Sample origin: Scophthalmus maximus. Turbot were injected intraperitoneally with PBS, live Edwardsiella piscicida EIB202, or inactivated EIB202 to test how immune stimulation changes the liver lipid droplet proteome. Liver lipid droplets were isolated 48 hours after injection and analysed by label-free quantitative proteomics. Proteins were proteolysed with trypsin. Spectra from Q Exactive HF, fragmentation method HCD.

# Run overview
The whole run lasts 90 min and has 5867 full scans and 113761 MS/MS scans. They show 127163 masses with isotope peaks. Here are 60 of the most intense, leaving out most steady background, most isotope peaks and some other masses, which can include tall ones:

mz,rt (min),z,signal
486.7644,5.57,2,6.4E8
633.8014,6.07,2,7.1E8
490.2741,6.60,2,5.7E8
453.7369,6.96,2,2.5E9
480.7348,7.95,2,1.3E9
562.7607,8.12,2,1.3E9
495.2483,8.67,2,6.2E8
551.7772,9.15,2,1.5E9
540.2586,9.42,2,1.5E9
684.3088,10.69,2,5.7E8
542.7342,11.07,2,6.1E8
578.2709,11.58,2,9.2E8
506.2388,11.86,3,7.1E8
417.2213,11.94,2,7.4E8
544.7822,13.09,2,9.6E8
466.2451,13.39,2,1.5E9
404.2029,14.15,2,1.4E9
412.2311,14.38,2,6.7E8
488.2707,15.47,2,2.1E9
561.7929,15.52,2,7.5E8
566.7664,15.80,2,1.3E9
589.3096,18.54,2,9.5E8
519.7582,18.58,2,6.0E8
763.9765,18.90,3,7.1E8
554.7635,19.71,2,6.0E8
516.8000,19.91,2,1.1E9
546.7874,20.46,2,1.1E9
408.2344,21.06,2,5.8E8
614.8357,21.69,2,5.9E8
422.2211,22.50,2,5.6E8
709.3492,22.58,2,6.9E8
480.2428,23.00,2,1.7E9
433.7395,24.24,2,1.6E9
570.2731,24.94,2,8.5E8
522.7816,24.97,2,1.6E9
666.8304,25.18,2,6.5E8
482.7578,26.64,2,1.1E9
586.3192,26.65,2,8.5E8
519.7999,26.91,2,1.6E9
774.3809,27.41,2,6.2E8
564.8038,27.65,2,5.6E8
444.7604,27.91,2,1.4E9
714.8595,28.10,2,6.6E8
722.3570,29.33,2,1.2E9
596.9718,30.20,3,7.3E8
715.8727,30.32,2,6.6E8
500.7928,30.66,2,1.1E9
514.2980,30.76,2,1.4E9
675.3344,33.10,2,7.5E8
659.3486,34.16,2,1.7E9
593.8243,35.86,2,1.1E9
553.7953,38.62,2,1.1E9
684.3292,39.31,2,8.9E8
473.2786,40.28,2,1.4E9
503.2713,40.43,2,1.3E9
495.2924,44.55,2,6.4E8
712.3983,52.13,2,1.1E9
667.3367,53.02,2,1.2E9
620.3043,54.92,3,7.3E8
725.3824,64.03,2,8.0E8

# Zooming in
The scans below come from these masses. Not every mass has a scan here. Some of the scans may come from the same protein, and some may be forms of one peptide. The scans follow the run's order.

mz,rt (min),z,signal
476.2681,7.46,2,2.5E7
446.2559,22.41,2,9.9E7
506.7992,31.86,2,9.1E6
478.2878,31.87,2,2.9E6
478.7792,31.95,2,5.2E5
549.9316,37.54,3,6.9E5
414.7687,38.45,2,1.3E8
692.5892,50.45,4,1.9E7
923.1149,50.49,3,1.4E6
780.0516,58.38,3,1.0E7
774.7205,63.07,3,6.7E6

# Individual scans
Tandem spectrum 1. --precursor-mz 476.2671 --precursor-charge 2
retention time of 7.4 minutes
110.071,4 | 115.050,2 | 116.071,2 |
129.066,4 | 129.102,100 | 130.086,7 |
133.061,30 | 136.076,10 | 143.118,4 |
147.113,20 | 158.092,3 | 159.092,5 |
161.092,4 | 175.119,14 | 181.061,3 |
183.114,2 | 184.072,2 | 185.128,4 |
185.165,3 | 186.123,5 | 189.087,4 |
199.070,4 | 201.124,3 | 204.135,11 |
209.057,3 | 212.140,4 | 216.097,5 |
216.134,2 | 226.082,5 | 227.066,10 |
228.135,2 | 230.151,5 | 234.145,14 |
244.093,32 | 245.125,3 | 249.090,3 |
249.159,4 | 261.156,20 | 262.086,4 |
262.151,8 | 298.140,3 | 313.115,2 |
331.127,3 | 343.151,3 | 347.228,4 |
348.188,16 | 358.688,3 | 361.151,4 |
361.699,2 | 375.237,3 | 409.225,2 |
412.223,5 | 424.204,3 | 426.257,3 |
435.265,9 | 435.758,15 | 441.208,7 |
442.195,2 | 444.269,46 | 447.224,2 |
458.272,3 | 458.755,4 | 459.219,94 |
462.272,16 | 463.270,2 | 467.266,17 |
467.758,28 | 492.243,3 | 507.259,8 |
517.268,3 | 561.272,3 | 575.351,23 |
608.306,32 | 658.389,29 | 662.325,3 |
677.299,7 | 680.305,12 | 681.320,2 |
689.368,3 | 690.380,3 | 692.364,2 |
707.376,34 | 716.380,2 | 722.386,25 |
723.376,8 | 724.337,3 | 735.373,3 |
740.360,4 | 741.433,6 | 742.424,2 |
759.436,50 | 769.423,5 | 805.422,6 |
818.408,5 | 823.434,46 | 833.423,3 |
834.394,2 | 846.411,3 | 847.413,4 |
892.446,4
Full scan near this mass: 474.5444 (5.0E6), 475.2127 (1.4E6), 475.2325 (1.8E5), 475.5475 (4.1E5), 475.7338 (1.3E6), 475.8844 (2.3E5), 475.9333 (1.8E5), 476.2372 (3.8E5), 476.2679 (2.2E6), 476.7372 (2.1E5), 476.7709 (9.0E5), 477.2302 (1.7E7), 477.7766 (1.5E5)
Matched peaks:
175.12 → y1 +R
262.15 → y2 +S
375.24 → y3 +L
462.27 → y4 +S
575.35 → y5 +L
722.39 → y6 +M[+15.9949]
361.70 → y6++
823.43 → y7 +T
412.22 → y7++
230.15 → b2 +KT
690.38 → b6
158.09 → y1-NH3
245.13 → y2-NH3
658.39 → y6-CH4SO
759.44 → y7-CH4SO
805.42 → y7-H2O
212.14 → b2-H2O
444.27 → p-CH4SO++
467.27 → p-H2O++
467.76 → p-NH3++
Rank 1: KTM[+15.9949]LSLSR
Match probability: 0.99
Next best: none
Protein: Trifunctional enzyme subunit beta, mitochondrial (SMAX5B_000114, A0A2U9CUL4)

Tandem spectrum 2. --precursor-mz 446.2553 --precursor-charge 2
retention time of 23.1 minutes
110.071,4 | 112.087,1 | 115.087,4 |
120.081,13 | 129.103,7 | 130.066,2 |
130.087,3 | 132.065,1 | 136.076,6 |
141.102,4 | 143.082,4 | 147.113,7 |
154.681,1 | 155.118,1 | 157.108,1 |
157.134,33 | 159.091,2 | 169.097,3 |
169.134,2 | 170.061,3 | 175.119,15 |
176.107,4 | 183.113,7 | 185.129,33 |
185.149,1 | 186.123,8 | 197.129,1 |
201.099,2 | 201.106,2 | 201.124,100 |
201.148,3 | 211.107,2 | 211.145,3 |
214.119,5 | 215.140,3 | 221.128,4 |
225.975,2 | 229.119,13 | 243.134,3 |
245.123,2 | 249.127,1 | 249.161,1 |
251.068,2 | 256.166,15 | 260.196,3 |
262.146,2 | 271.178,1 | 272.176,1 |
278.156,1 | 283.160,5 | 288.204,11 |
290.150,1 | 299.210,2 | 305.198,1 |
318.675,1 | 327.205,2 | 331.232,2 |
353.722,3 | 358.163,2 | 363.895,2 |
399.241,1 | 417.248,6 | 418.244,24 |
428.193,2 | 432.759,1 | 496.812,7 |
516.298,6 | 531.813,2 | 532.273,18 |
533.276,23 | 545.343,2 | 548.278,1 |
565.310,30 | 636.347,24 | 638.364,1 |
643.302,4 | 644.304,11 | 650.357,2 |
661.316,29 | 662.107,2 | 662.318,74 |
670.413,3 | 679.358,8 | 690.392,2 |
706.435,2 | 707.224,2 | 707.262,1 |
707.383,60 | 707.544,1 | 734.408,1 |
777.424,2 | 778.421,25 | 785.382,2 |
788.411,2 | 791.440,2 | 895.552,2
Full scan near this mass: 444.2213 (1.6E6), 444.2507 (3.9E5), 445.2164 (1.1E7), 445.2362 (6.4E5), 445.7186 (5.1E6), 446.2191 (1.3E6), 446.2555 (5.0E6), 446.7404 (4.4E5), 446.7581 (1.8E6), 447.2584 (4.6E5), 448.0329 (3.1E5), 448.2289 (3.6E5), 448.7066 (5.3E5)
Matched peaks:
175.12 → y1 +R
418.24 → y4 +GVS
565.31 → y5 +F
283.16 → y5++
636.35 → y6 +A
318.68 → y6++
707.38 → y7 +A
778.42 → y8 +A
185.13 → b2 +LA
256.17 → b3 +A
327.21 → b4 +A
157.11 → y1-H2O
245.12 → y2-NH3
548.28 → y5-NH3
157.13 → a2
299.21 → a4
214.12 → internal-AAA
290.15 → internal-AAF
112.09 → immonium R-NH3
120.08 → immonium F
Rank 1: LAAAFGVSR
Match probability: 0.99
Next best: none
Protein: Trifunctional enzyme subunit beta, mitochondrial (SMAX5B_000114, A0A2U9CUL4)

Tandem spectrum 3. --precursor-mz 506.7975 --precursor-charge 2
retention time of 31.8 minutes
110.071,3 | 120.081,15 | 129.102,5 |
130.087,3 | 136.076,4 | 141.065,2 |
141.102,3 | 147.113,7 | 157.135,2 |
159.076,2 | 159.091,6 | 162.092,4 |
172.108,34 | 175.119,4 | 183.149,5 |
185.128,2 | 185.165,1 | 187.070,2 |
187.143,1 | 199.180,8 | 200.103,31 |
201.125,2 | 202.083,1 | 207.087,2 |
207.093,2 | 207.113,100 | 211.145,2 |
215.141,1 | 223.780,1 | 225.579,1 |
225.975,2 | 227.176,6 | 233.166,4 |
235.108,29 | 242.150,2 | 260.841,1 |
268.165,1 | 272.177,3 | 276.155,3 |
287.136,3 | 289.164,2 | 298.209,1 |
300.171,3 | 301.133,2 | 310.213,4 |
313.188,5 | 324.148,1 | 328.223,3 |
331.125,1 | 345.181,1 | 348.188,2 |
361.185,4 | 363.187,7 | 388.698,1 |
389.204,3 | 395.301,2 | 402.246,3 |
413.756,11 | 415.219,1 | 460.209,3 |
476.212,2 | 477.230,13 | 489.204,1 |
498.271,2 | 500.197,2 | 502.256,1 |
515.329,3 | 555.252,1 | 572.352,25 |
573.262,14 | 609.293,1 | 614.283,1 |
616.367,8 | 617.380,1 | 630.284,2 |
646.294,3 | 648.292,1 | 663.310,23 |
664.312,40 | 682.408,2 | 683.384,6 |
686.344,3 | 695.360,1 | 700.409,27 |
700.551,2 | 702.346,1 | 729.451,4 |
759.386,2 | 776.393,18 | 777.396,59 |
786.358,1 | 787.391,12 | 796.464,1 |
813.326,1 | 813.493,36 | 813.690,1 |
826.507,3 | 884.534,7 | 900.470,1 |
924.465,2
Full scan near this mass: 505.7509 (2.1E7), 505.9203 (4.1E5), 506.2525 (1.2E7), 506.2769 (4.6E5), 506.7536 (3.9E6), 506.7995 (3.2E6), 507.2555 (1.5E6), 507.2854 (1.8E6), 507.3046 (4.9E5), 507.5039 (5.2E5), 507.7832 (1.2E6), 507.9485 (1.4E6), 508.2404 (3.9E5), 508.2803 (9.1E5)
Matched peaks:
175.12 → y1 +R
289.16 → y2 +N
402.25 → y3 +L
515.33 → y4 +L
572.35 → y5 +G
700.41 → y6 +Q
813.49 → y7 +L
884.53 → y8 +A
200.10 → b2 +[+57.0215]-AA
313.19 → b3 +L
498.27 → b5 +QG
683.38 → y6-NH3
796.46 → y7-NH3
172.11 → a2
Rank 1: [+57.0215]-AALQGLLNR
Match probability: 0.85
Next best: none
Protein: Trifunctional enzyme subunit beta, mitochondrial (SMAX5B_000114, A0A2U9CUL4)

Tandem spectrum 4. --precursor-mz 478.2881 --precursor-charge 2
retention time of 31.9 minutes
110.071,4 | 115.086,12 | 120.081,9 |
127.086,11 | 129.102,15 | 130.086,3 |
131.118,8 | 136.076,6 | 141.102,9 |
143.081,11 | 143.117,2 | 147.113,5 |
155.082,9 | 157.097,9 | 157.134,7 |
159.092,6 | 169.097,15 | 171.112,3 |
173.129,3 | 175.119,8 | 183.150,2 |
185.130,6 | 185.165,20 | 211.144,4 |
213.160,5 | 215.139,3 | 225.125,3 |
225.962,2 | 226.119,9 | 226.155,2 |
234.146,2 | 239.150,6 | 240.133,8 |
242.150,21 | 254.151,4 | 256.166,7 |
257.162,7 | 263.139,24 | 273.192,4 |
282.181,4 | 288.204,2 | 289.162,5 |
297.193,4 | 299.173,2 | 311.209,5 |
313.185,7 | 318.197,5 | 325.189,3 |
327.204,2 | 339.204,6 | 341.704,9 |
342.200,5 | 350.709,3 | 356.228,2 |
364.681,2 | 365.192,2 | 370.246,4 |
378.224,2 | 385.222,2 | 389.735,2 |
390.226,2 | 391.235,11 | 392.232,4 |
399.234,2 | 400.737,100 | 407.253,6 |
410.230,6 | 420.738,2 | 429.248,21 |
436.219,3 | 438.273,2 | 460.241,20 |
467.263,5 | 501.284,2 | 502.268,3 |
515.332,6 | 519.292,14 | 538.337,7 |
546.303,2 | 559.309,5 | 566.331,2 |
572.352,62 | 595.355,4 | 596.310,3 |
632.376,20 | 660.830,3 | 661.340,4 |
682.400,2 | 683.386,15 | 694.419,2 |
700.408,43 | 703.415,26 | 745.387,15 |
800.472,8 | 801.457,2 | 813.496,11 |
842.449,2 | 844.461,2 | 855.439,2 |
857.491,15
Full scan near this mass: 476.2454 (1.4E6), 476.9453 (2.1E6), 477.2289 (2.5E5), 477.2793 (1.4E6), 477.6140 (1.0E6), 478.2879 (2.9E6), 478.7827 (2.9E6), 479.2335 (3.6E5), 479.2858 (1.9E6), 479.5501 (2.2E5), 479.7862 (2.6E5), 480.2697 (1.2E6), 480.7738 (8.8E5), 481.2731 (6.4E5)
Against scan 3, this peptide measures about 57.02 Da lighter. The peaks in common include that scan's y1, y2, y4, y5, y6 and y7. Shifted by that mass: that scan's b2 to 143.08, b3 to 256.17.
Matched peaks:
175.12 → y1 +R
289.16 → y2 +N
515.33 → y4 +LL
572.35 → y5 +G
700.41 → y6 +Q
350.71 → y6++
813.50 → y7 +L
407.25 → y7++
143.08 → b2 +AA
256.17 → b3 +L
385.22 → y3-NH3
683.39 → y6-NH3
115.09 → a2
299.17 → internal-LQG
313.19 → internal-ALQ
Rank 1: AALQGLLNR
Match probability: 0.99
Next best: none
Protein: Trifunctional enzyme subunit beta, mitochondrial (SMAX5B_000114, A0A2U9CUL4)

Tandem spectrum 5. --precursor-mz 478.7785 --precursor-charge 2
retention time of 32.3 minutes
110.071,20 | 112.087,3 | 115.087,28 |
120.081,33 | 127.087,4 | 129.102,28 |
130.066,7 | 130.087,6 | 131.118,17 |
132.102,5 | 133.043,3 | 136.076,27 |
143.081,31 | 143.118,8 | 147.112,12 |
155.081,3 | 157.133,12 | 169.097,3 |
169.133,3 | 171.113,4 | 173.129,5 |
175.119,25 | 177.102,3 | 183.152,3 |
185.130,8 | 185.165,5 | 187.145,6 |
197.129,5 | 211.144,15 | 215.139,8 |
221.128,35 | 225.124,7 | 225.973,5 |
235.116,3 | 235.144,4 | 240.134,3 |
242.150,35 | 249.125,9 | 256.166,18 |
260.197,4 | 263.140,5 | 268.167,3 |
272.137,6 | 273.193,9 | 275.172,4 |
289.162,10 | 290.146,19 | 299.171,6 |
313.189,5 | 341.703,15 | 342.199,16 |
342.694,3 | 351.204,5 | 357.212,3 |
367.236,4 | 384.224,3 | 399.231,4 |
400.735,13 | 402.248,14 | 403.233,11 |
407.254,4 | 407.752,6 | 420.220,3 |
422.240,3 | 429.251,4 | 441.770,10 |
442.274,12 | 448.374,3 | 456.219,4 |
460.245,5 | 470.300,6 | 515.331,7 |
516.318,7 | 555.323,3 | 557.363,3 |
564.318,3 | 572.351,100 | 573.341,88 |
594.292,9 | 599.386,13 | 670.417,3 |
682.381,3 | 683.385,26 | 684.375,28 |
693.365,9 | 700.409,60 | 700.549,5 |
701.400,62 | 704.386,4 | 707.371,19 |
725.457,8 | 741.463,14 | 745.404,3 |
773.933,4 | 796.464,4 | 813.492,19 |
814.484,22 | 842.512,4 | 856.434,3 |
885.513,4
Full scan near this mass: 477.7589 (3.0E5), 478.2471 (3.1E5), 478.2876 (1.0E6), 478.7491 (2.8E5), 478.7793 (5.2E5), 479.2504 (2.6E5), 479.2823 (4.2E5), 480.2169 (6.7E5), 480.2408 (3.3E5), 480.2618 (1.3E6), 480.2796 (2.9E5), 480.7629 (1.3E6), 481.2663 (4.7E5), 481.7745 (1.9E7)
Relative to scan 4, this peptide measures about 0.98 Da heavier. Shared peaks include that scan's b2, b3 and y1. Moved by the same mass, divided by the ion's charge: that scan's y2 to 290.15, y4 to 516.32, y5 to 573.34, y6 to 701.40, y6++ to 351.20.
Matched peaks:
175.12 → y1 +R
290.15 → y2 +N[+0.9840]
403.23 → y3 +L
516.32 → y4 +L
573.34 → y5 +G
701.40 → y6 +Q
351.20 → y6++
814.48 → y7 +L
885.51 → y8 +A
143.08 → b2 +AA
256.17 → b3 +L
384.22 → b4 +Q
272.14 → y2-H2O
684.38 → y6-NH3
342.69 → y6-NH3++
399.23 → y7-NH3++
115.09 → a2
299.17 → internal-LQG
313.19 → internal-ALQ
112.09 → immonium R-NH3
Rank 1: AALQGLLN[+0.9840]R
Match probability: 0.90
Next best: AALQ[+0.9840]GLLNR (0.05)
Protein: Trifunctional enzyme subunit beta, mitochondrial (SMAX5B_000114, A0A2U9CUL4)

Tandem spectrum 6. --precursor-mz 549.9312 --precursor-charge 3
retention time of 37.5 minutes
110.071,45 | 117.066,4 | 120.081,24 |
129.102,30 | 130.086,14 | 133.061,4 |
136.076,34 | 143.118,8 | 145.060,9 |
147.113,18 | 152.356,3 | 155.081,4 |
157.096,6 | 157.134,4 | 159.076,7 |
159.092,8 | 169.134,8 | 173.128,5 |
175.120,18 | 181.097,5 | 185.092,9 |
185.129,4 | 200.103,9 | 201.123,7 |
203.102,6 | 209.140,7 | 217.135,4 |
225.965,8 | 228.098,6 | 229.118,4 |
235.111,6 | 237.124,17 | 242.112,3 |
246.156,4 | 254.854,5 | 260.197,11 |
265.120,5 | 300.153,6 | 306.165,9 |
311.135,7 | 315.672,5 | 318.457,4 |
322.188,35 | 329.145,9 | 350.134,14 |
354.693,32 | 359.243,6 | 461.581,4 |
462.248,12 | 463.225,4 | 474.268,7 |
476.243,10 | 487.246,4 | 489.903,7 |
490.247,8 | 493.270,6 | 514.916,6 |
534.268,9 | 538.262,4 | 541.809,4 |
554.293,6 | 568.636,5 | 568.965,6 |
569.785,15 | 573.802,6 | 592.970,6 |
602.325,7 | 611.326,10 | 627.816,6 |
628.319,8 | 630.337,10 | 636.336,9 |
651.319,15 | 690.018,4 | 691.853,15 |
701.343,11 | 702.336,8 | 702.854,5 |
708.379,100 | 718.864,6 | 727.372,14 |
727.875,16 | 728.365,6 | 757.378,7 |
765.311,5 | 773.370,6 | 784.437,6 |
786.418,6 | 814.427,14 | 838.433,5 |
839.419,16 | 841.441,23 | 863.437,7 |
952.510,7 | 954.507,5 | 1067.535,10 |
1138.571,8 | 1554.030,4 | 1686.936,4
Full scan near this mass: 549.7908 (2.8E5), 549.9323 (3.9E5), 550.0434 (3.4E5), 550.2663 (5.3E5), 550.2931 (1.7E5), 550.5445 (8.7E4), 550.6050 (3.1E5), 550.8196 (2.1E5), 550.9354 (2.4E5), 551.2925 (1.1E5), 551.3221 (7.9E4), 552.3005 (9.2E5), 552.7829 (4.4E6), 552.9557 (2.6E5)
Matched peaks:
175.12 → y1 +R
246.16 → y2 +A
359.24 → y3 +L
474.27 → y4 +D
611.33 → y5 +H
306.17 → y5++
708.38 → y6 +P
354.69 → y6++
839.42 → y7 +M
952.51 → y8 +L
1067.54 → y9 +D
534.27 → y9++
1138.57 → y10 +A
569.79 → y10++
651.32 → y11++ +Y
145.06 → b2 +SG
228.10 → b3-H2O
329.15 → b4-H2O
117.07 → a2
300.15 → internal-ADL
350.13 → internal-YAD
110.07 → immonium H
136.08 → immonium Y
Rank 1: SGTTYADLMPHDLAR
Match probability: 0.99
Next best: none
Protein: Trifunctional enzyme subunit beta, mitochondrial (SMAX5B_000114, A0A2U9CUL4)

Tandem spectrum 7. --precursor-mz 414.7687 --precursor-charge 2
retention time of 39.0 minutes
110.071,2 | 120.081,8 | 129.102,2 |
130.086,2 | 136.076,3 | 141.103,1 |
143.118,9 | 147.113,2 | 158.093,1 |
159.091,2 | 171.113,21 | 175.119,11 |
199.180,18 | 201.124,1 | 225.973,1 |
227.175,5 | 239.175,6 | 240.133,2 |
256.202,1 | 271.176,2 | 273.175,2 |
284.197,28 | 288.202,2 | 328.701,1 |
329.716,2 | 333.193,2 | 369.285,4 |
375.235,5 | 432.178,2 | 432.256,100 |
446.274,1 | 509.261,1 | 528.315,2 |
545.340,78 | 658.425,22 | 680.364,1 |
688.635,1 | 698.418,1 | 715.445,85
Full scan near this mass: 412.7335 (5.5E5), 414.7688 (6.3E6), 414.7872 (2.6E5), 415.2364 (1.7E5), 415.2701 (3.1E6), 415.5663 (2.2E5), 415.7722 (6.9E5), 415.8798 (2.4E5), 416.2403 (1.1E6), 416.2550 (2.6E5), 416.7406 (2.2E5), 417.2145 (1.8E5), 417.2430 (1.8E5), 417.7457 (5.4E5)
Matched peaks:
175.12 → y1 +R
288.20 → y2 +I
375.24 → y3 +S
432.26 → y4 +G
545.34 → y5 +I
273.18 → y5++
658.43 → y6 +L
329.72 → y6++
715.45 → y7 +G
171.11 → b2 +LG
284.20 → b3 +L
158.09 → y1-NH3
271.18 → y2-NH3
528.32 → y5-NH3
698.42 → y7-NH3
143.12 → a2
256.20 → a3
199.18 → internal-LI-CO
201.12 → internal-SI
227.18 → internal-LI
Rank 1: LGLIGSIR
Match probability: 0.99
Next best: none
Protein: Trifunctional enzyme subunit beta, mitochondrial (SMAX5B_000114, A0A2U9CUL4)

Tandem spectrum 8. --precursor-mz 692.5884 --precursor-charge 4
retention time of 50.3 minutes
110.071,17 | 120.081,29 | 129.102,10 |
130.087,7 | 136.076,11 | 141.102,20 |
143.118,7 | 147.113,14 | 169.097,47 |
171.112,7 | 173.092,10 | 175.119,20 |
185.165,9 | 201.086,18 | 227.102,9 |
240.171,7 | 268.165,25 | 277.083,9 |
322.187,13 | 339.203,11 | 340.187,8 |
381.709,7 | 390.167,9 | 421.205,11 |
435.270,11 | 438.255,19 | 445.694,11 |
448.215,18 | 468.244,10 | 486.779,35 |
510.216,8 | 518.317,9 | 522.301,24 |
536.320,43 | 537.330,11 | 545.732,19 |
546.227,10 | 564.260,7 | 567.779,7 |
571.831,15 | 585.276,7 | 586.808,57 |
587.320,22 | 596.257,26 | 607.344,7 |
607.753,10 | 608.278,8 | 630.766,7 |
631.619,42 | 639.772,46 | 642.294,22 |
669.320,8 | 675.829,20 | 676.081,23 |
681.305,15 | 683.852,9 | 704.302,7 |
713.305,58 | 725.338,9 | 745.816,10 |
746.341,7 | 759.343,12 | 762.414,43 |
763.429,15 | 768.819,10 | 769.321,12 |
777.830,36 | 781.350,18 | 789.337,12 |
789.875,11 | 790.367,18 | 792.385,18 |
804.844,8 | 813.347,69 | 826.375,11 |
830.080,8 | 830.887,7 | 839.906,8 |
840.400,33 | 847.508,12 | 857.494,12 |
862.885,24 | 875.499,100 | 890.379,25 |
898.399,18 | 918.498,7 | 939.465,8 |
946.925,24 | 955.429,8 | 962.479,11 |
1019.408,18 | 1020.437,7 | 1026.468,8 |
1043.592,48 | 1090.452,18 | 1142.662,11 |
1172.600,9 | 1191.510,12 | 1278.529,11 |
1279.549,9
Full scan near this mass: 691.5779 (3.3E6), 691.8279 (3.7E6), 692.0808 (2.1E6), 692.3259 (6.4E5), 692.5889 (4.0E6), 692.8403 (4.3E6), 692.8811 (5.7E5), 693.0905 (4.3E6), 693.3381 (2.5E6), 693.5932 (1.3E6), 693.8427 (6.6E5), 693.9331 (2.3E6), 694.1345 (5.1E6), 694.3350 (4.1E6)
Matched peaks:
175.12 → y1 +R
448.22 → y4 +SAD
585.28 → y5 +H
642.29 → y6 +G
789.34 → y7 +M[+15.9949]
890.38 → y8 +T
445.69 → y8++
1019.41 → y9 +E
510.22 → y9++
1090.45 → y10 +A
545.73 → y10++
1191.51 → y11 +T
596.26 → y11++
1278.53 → y12 +S
639.77 → y12++
713.31 → y13++ +F
777.83 → y14++ +E
813.35 → y15++ +A
862.89 → y16++ +V
898.40 → y17++ +A
946.93 → y18++ +P
631.62 → y18+++
669.32 → y19+++ +L
322.19 → b3 +LAH
435.27 → b4 +L
536.32 → b5 +T
762.41 → b7 +PE
381.71 → b7++
875.50 → b8 +L
438.26 → b8++
486.78 → b9++ +P
1043.59 → b10 +A
522.30 → b10++
1142.66 → b11 +V
571.83 → b11++
607.34 → b12++ +A
826.38 → y8-CH4SO
955.43 → y9-CH4SO
564.26 → y11-CH4SO++
630.77 → y12-H2O++
681.31 → y13-CH4SO++
704.30 → y13-H2O++
768.82 → y14-H2O++
769.32 → y14-NH3++
781.35 → y15-CH4SO++
804.84 → y15-NH3++
830.89 → y16-CH4SO++
518.32 → b5-H2O
857.49 → b8-H2O
847.51 → a8
141.10 → internal-PA-CO
143.12 → internal-AV-CO
169.10 → internal-PA
171.11 → internal-AV
173.09 → internal-TA
201.09 → internal-AE
227.10 → internal-PE
268.17 → internal-PAV
339.20 → internal-PAVA
340.19 → internal-PEL
468.24 → internal-PAVAE
110.07 → immonium H
120.08 → immonium F
Rank 1: LAHLTPELPAVAEFSTAETM[+15.9949]GHSADR
Match probability: 0.99
Next best: none
Protein: Trifunctional enzyme subunit beta, mitochondrial (SMAX5B_000114, A0A2U9CUL4)

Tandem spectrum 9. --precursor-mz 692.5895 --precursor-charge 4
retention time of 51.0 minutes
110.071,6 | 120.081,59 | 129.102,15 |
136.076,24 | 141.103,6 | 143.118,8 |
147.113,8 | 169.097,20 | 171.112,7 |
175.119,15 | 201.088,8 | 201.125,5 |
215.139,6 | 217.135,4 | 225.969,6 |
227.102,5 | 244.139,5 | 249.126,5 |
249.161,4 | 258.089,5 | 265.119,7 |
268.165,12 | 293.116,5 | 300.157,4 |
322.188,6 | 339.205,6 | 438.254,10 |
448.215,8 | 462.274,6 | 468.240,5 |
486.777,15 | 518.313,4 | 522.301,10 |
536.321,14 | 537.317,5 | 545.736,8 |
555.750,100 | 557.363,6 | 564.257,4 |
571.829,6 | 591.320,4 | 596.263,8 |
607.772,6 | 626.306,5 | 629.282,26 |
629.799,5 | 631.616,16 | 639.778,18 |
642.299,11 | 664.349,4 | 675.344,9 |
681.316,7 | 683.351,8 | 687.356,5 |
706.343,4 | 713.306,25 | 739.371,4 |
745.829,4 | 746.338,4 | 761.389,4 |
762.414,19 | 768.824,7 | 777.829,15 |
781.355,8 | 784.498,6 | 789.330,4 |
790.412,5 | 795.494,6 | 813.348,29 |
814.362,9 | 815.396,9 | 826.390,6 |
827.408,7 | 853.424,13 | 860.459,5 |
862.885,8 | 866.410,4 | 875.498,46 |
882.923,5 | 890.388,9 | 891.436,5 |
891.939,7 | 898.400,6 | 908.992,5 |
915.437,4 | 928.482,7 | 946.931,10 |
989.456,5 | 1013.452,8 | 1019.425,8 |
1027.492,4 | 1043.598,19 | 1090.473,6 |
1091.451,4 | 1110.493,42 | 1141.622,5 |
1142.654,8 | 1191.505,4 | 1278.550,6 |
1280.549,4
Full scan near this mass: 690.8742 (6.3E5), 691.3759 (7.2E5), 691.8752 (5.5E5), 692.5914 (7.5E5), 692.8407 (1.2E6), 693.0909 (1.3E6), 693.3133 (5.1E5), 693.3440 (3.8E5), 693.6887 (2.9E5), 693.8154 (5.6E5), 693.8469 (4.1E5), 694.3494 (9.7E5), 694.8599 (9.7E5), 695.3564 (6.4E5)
Same precursor as scan 8. Recurring here: that scan's y12++, y13++, y14++, y15++, y16++, y17++, y18++ and y18+++.
Matched peaks:
175.12 → y1 +R
448.22 → y4 +SAD
642.30 → y6 +GH
789.33 → y7 +M[+15.9949]
890.39 → y8 +T
1019.43 → y9 +E
1090.47 → y10 +A
545.74 → y10++
1191.51 → y11 +T
596.26 → y11++
1278.55 → y12 +S
639.78 → y12++
713.31 → y13++ +F
777.83 → y14++ +E
813.35 → y15++ +A
862.89 → y16++ +V
898.40 → y17++ +A
946.93 → y18++ +P
631.62 → y18+++
322.19 → b3 +LAH
536.32 → b5 +LT
762.41 → b7 +PE
875.50 → b8 +L
438.25 → b8++
486.78 → b9++ +P
1043.60 → b10 +A
522.30 → b10++
1142.65 → b11 +V
571.83 → b11++
564.26 → y11-CH4SO++
607.77 → y12-CH4SO++
745.83 → y14-CH4SO++
768.82 → y14-H2O++
781.36 → y15-CH4SO++
518.31 → b5-H2O
141.10 → internal-PA-CO
143.12 → internal-AV-CO
169.10 → internal-PA
171.11 → internal-AV
201.09 → internal-AE
215.14 → internal-LT
227.10 → internal-PE
268.17 → internal-PAV
300.16 → internal-VAE
339.21 → internal-PAVA
110.07 → immonium H
120.08 → immonium F
Rank 1: LAHLTPELPAVAEFSTAETM[+15.9949]GHSADR
Match probability: 0.99
Next best: none
Protein: Trifunctional enzyme subunit beta, mitochondrial (SMAX5B_000114, A0A2U9CUL4)

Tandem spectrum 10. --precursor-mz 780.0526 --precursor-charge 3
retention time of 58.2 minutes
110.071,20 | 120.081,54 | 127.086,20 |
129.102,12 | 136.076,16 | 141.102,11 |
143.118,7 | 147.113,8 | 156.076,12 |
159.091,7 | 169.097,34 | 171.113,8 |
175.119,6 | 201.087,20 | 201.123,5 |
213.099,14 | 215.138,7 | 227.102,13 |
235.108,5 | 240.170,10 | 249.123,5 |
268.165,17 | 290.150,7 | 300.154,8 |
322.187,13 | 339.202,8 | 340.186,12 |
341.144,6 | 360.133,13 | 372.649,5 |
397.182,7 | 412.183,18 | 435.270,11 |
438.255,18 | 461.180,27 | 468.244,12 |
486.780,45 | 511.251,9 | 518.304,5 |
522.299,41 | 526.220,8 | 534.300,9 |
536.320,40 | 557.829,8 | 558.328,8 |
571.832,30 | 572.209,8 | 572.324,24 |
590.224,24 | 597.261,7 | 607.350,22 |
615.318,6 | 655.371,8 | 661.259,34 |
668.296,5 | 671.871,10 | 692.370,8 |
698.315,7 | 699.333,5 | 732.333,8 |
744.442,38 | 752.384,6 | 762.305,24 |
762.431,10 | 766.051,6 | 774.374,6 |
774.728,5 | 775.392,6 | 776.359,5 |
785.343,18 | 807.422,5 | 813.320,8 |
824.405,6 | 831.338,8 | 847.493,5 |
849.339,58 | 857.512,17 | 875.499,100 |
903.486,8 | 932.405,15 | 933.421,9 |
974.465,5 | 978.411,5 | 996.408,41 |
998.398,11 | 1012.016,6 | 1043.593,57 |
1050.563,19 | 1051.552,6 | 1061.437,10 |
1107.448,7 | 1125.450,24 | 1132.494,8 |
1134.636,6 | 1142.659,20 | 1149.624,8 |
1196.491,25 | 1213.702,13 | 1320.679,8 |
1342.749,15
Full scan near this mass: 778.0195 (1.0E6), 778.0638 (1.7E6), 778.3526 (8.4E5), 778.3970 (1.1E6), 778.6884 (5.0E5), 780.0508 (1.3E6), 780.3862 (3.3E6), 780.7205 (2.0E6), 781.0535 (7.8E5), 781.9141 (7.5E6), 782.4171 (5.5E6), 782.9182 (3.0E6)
Against scan 8, this peptide measures about 429.19 Da lighter. The peaks in common include scan 8's b8, b8++, b9++, b10, b10++, b11, b11++ and b12++. Moved by the same mass: scan 8's y6 to 213.10 (y2 here), y8 to 461.18 (y4 here), y9 to 590.22 (y5 here), y10 to 661.26 (y6 here), y11 to 762.31 (y7 here).
Matched peaks:
156.08 → y1 +H
213.10 → y2 +G
360.13 → y3 +M[+15.9949]
461.18 → y4 +T
590.22 → y5 +E
661.26 → y6 +A
762.31 → y7 +T
849.34 → y8 +S
996.41 → y9 +F
1125.45 → y10 +E
1196.49 → y11 +A
732.33 → y14++ +PAV
322.19 → b3 +LAH
435.27 → b4 +L
536.32 → b5 +T
875.50 → b8 +PEL
438.26 → b8++
486.78 → b9++ +P
1043.59 → b10 +A
522.30 → b10++
1142.66 → b11 +V
571.83 → b11++
1213.70 → b12 +A
607.35 → b12++
1342.75 → b13 +E
671.87 → b13++
397.18 → y4-CH4SO
572.21 → y5-H2O
597.26 → y6-CH4SO
698.32 → y7-CH4SO
372.65 → y7-H2O++
785.34 → y8-CH4SO
831.34 → y8-H2O
932.41 → y9-CH4SO
978.41 → y9-H2O
1107.45 → y10-H2O
1132.49 → y11-CH4SO
518.30 → b5-H2O
774.37 → p-NH3+++
141.10 → internal-PA-CO
143.12 → internal-AV-CO
169.10 → internal-PA
171.11 → internal-AV
201.09 → internal-AE
215.14 → internal-LT
227.10 → internal-PE
235.11 → internal-FS
268.17 → internal-PAV
300.15 → internal-VAE
339.20 → internal-PAVA
340.19 → internal-PEL
468.24 → internal-PAVAE
615.32 → internal-PAVAEF
110.07 → immonium H
120.08 → immonium F
Rank 1: LAHLTPELPAVAEFSTAETM[+15.9949]GH
Match probability: 0.99
Next best: none
Protein: Trifunctional enzyme subunit beta, mitochondrial (SMAX5B_000114, A0A2U9CUL4)

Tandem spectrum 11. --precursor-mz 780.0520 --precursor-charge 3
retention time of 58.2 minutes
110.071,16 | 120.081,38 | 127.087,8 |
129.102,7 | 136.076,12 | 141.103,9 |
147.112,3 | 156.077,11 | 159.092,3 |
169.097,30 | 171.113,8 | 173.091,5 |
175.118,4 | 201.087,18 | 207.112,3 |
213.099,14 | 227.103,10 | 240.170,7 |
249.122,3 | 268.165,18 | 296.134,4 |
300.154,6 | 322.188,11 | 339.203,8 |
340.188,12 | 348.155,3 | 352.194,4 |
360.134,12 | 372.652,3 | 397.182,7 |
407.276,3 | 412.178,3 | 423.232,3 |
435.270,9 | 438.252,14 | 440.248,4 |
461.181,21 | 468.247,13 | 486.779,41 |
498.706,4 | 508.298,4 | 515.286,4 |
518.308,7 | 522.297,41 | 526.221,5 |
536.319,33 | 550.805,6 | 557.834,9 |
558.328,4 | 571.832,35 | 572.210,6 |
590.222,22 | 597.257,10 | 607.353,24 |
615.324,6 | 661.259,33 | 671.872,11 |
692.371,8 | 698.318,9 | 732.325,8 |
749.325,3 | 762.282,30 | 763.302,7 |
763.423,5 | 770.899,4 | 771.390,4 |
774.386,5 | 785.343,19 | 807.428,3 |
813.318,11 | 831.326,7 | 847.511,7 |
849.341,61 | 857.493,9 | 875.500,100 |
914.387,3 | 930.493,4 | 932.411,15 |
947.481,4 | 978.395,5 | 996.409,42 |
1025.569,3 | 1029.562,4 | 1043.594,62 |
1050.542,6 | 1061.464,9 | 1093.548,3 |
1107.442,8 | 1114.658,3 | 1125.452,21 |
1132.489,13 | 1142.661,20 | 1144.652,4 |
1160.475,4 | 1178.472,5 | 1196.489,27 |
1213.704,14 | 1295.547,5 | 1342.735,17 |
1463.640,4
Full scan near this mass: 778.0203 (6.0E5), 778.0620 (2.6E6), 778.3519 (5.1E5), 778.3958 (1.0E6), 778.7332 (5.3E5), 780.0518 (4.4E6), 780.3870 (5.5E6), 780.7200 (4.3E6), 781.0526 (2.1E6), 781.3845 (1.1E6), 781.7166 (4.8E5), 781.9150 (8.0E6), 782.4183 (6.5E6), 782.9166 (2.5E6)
Same precursor as scan 10 and at about the same time. Recurring here: scan 10's y4, y5, y6, y8, y9, y10, y11 and y14++.
Matched peaks:
156.08 → y1 +H
213.10 → y2 +G
360.13 → y3 +M[+15.9949]
461.18 → y4 +T
590.22 → y5 +E
661.26 → y6 +A
849.34 → y8 +ST
996.41 → y9 +F
498.71 → y9++
1125.45 → y10 +E
1196.49 → y11 +A
1295.55 → y12 +V
1463.64 → y14 +PA
732.33 → y14++
322.19 → b3 +LAH
435.27 → b4 +L
536.32 → b5 +T
875.50 → b8 +PEL
438.25 → b8++
486.78 → b9++ +P
1043.59 → b10 +A
522.30 → b10++
1142.66 → b11 +V
571.83 → b11++
1213.70 → b12 +A
607.35 → b12++
1342.74 → b13 +E
671.87 → b13++
296.13 → y3-CH4SO
397.18 → y4-CH4SO
572.21 → y5-H2O
372.65 → y7-H2O++
785.34 → y8-CH4SO
831.33 → y8-H2O
932.41 → y9-CH4SO
978.40 → y9-H2O
1107.44 → y10-H2O
1132.49 → y11-CH4SO
1178.47 → y11-H2O
518.31 → b5-H2O
857.49 → b8-H2O
1025.57 → b10-H2O
407.28 → a4
1114.66 → a11
141.10 → internal-PA-CO
169.10 → internal-PA
171.11 → internal-AV
173.09 → internal-TA
201.09 → internal-AE
227.10 → internal-PE
268.17 → internal-PAV
300.15 → internal-VAE
339.20 → internal-PAVA
340.19 → internal-PEL
348.16 → internal-AEF
423.23 → internal-AHLT
468.25 → internal-PAVAE
110.07 → immonium H
120.08 → immonium F
Rank 1: LAHLTPELPAVAEFSTAETM[+15.9949]GH
Match probability: 0.99
Next best: none
Protein: Trifunctional enzyme subunit beta, mitochondrial (SMAX5B_000114, A0A2U9CUL4)

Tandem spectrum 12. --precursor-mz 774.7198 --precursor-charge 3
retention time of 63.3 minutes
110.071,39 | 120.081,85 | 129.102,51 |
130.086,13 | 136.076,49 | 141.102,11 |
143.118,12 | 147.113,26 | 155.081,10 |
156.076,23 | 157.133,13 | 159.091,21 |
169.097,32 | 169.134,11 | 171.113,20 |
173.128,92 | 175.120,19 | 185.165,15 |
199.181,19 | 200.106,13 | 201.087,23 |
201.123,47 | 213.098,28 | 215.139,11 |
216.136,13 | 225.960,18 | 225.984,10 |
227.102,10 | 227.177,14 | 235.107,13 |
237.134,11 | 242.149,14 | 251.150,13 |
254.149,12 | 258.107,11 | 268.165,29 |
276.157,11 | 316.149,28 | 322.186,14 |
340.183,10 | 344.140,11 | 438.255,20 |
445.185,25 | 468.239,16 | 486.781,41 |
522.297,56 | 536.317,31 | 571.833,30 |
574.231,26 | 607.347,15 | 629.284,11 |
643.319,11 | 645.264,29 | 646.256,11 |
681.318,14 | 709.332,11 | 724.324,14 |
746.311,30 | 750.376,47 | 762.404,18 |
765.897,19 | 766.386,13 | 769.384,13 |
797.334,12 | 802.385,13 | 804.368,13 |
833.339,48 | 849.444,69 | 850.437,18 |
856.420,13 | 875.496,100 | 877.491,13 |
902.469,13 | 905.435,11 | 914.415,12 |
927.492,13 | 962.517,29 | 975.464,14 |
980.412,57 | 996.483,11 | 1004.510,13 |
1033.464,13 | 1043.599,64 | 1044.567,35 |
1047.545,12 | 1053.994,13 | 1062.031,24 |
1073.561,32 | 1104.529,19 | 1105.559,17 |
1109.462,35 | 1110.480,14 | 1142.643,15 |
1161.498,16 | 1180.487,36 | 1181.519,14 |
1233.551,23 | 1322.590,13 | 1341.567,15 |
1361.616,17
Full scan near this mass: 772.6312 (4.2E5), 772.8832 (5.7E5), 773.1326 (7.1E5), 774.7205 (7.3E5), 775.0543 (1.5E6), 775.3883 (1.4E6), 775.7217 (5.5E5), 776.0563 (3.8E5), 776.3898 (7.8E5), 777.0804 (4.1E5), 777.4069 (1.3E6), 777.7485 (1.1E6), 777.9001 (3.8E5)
Compared with scan 11, the neutral mass is about 16.00 Da lighter. Recurring here: that scan's b9++, b10, b10++, b11, b11++, b12++, y1 and y2. Shifted by that mass: that scan's y3 to 344.14, y4 to 445.19, y5 to 574.23, y6 to 645.26, y8 to 833.34.
Matched peaks:
156.08 → y1 +H
213.10 → y2 +G
344.14 → y3 +M
445.19 → y4 +T
574.23 → y5 +E
645.26 → y6 +A
746.31 → y7 +T
833.34 → y8 +S
980.41 → y9 +F
1109.46 → y10 +E
1180.49 → y11 +A
724.32 → y14++ +PAV
322.19 → b3 +LAH
536.32 → b5 +LT
762.40 → b7 +PE
875.50 → b8 +L
438.26 → b8++
486.78 → b9++ +P
1043.60 → b10 +A
522.30 → b10++
1142.64 → b11 +V
571.83 → b11++
607.35 → b12++ +A
157.13 → a2
242.15 → internal-AVA
268.17 → internal-PAV
340.18 → internal-PEL
110.07 → immonium H
120.08 → immonium F
Rank 1: LAHLTPELPAVAEFSTAETMGH
Match probability: 0.99
Next best: none
Protein: Trifunctional enzyme subunit beta, mitochondrial (SMAX5B_000114, A0A2U9CUL4)

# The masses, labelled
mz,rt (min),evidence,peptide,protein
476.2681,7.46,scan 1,KTM[+15.9949]LSLSR,"Trifunctional enzyme subunit beta, mitochondrial (A0A2U9CUL4)"
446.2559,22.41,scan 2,LAAAFGVSR,"Trifunctional enzyme subunit beta, mitochondrial (A0A2U9CUL4)"
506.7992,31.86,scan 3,[+57.0215]-AALQGLLNR,"Trifunctional enzyme subunit beta, mitochondrial (A0A2U9CUL4)"
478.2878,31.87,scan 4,AALQGLLNR,"Trifunctional enzyme subunit beta, mitochondrial (A0A2U9CUL4)"
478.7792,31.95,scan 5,AALQGLLN[+0.9840]R (site uncertain),"Trifunctional enzyme subunit beta, mitochondrial (A0A2U9CUL4)"
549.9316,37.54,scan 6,SGTTYADLMPHDLAR,"Trifunctional enzyme subunit beta, mitochondrial (A0A2U9CUL4)"
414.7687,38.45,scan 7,LGLIGSIR,"Trifunctional enzyme subunit beta, mitochondrial (A0A2U9CUL4)"
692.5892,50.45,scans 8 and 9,LAHLTPELPAVAEFSTAETM[+15.9949]GHSADR,"Trifunctional enzyme subunit beta, mitochondrial (A0A2U9CUL4)"
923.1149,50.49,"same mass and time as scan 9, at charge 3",LAHLTPELPAVAEFSTAETM[+15.9949]GHSADR,"Trifunctional enzyme subunit beta, mitochondrial (A0A2U9CUL4)"
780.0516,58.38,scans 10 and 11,LAHLTPELPAVAEFSTAETM[+15.9949]GH,"Trifunctional enzyme subunit beta, mitochondrial (A0A2U9CUL4)"
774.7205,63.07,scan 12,LAHLTPELPAVAEFSTAETMGH,"Trifunctional enzyme subunit beta, mitochondrial (A0A2U9CUL4)"

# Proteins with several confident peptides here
- Scans 1, 2, 3, 4, 5, 6, 7, 8, 9, 10, 11 and 12: 7 peptides of Trifunctional enzyme subunit beta, mitochondrial (SMAX5B_000114, A0A2U9CUL4). These scans cover residues 66-89, 180-187 and 195-237 of its 473 residues.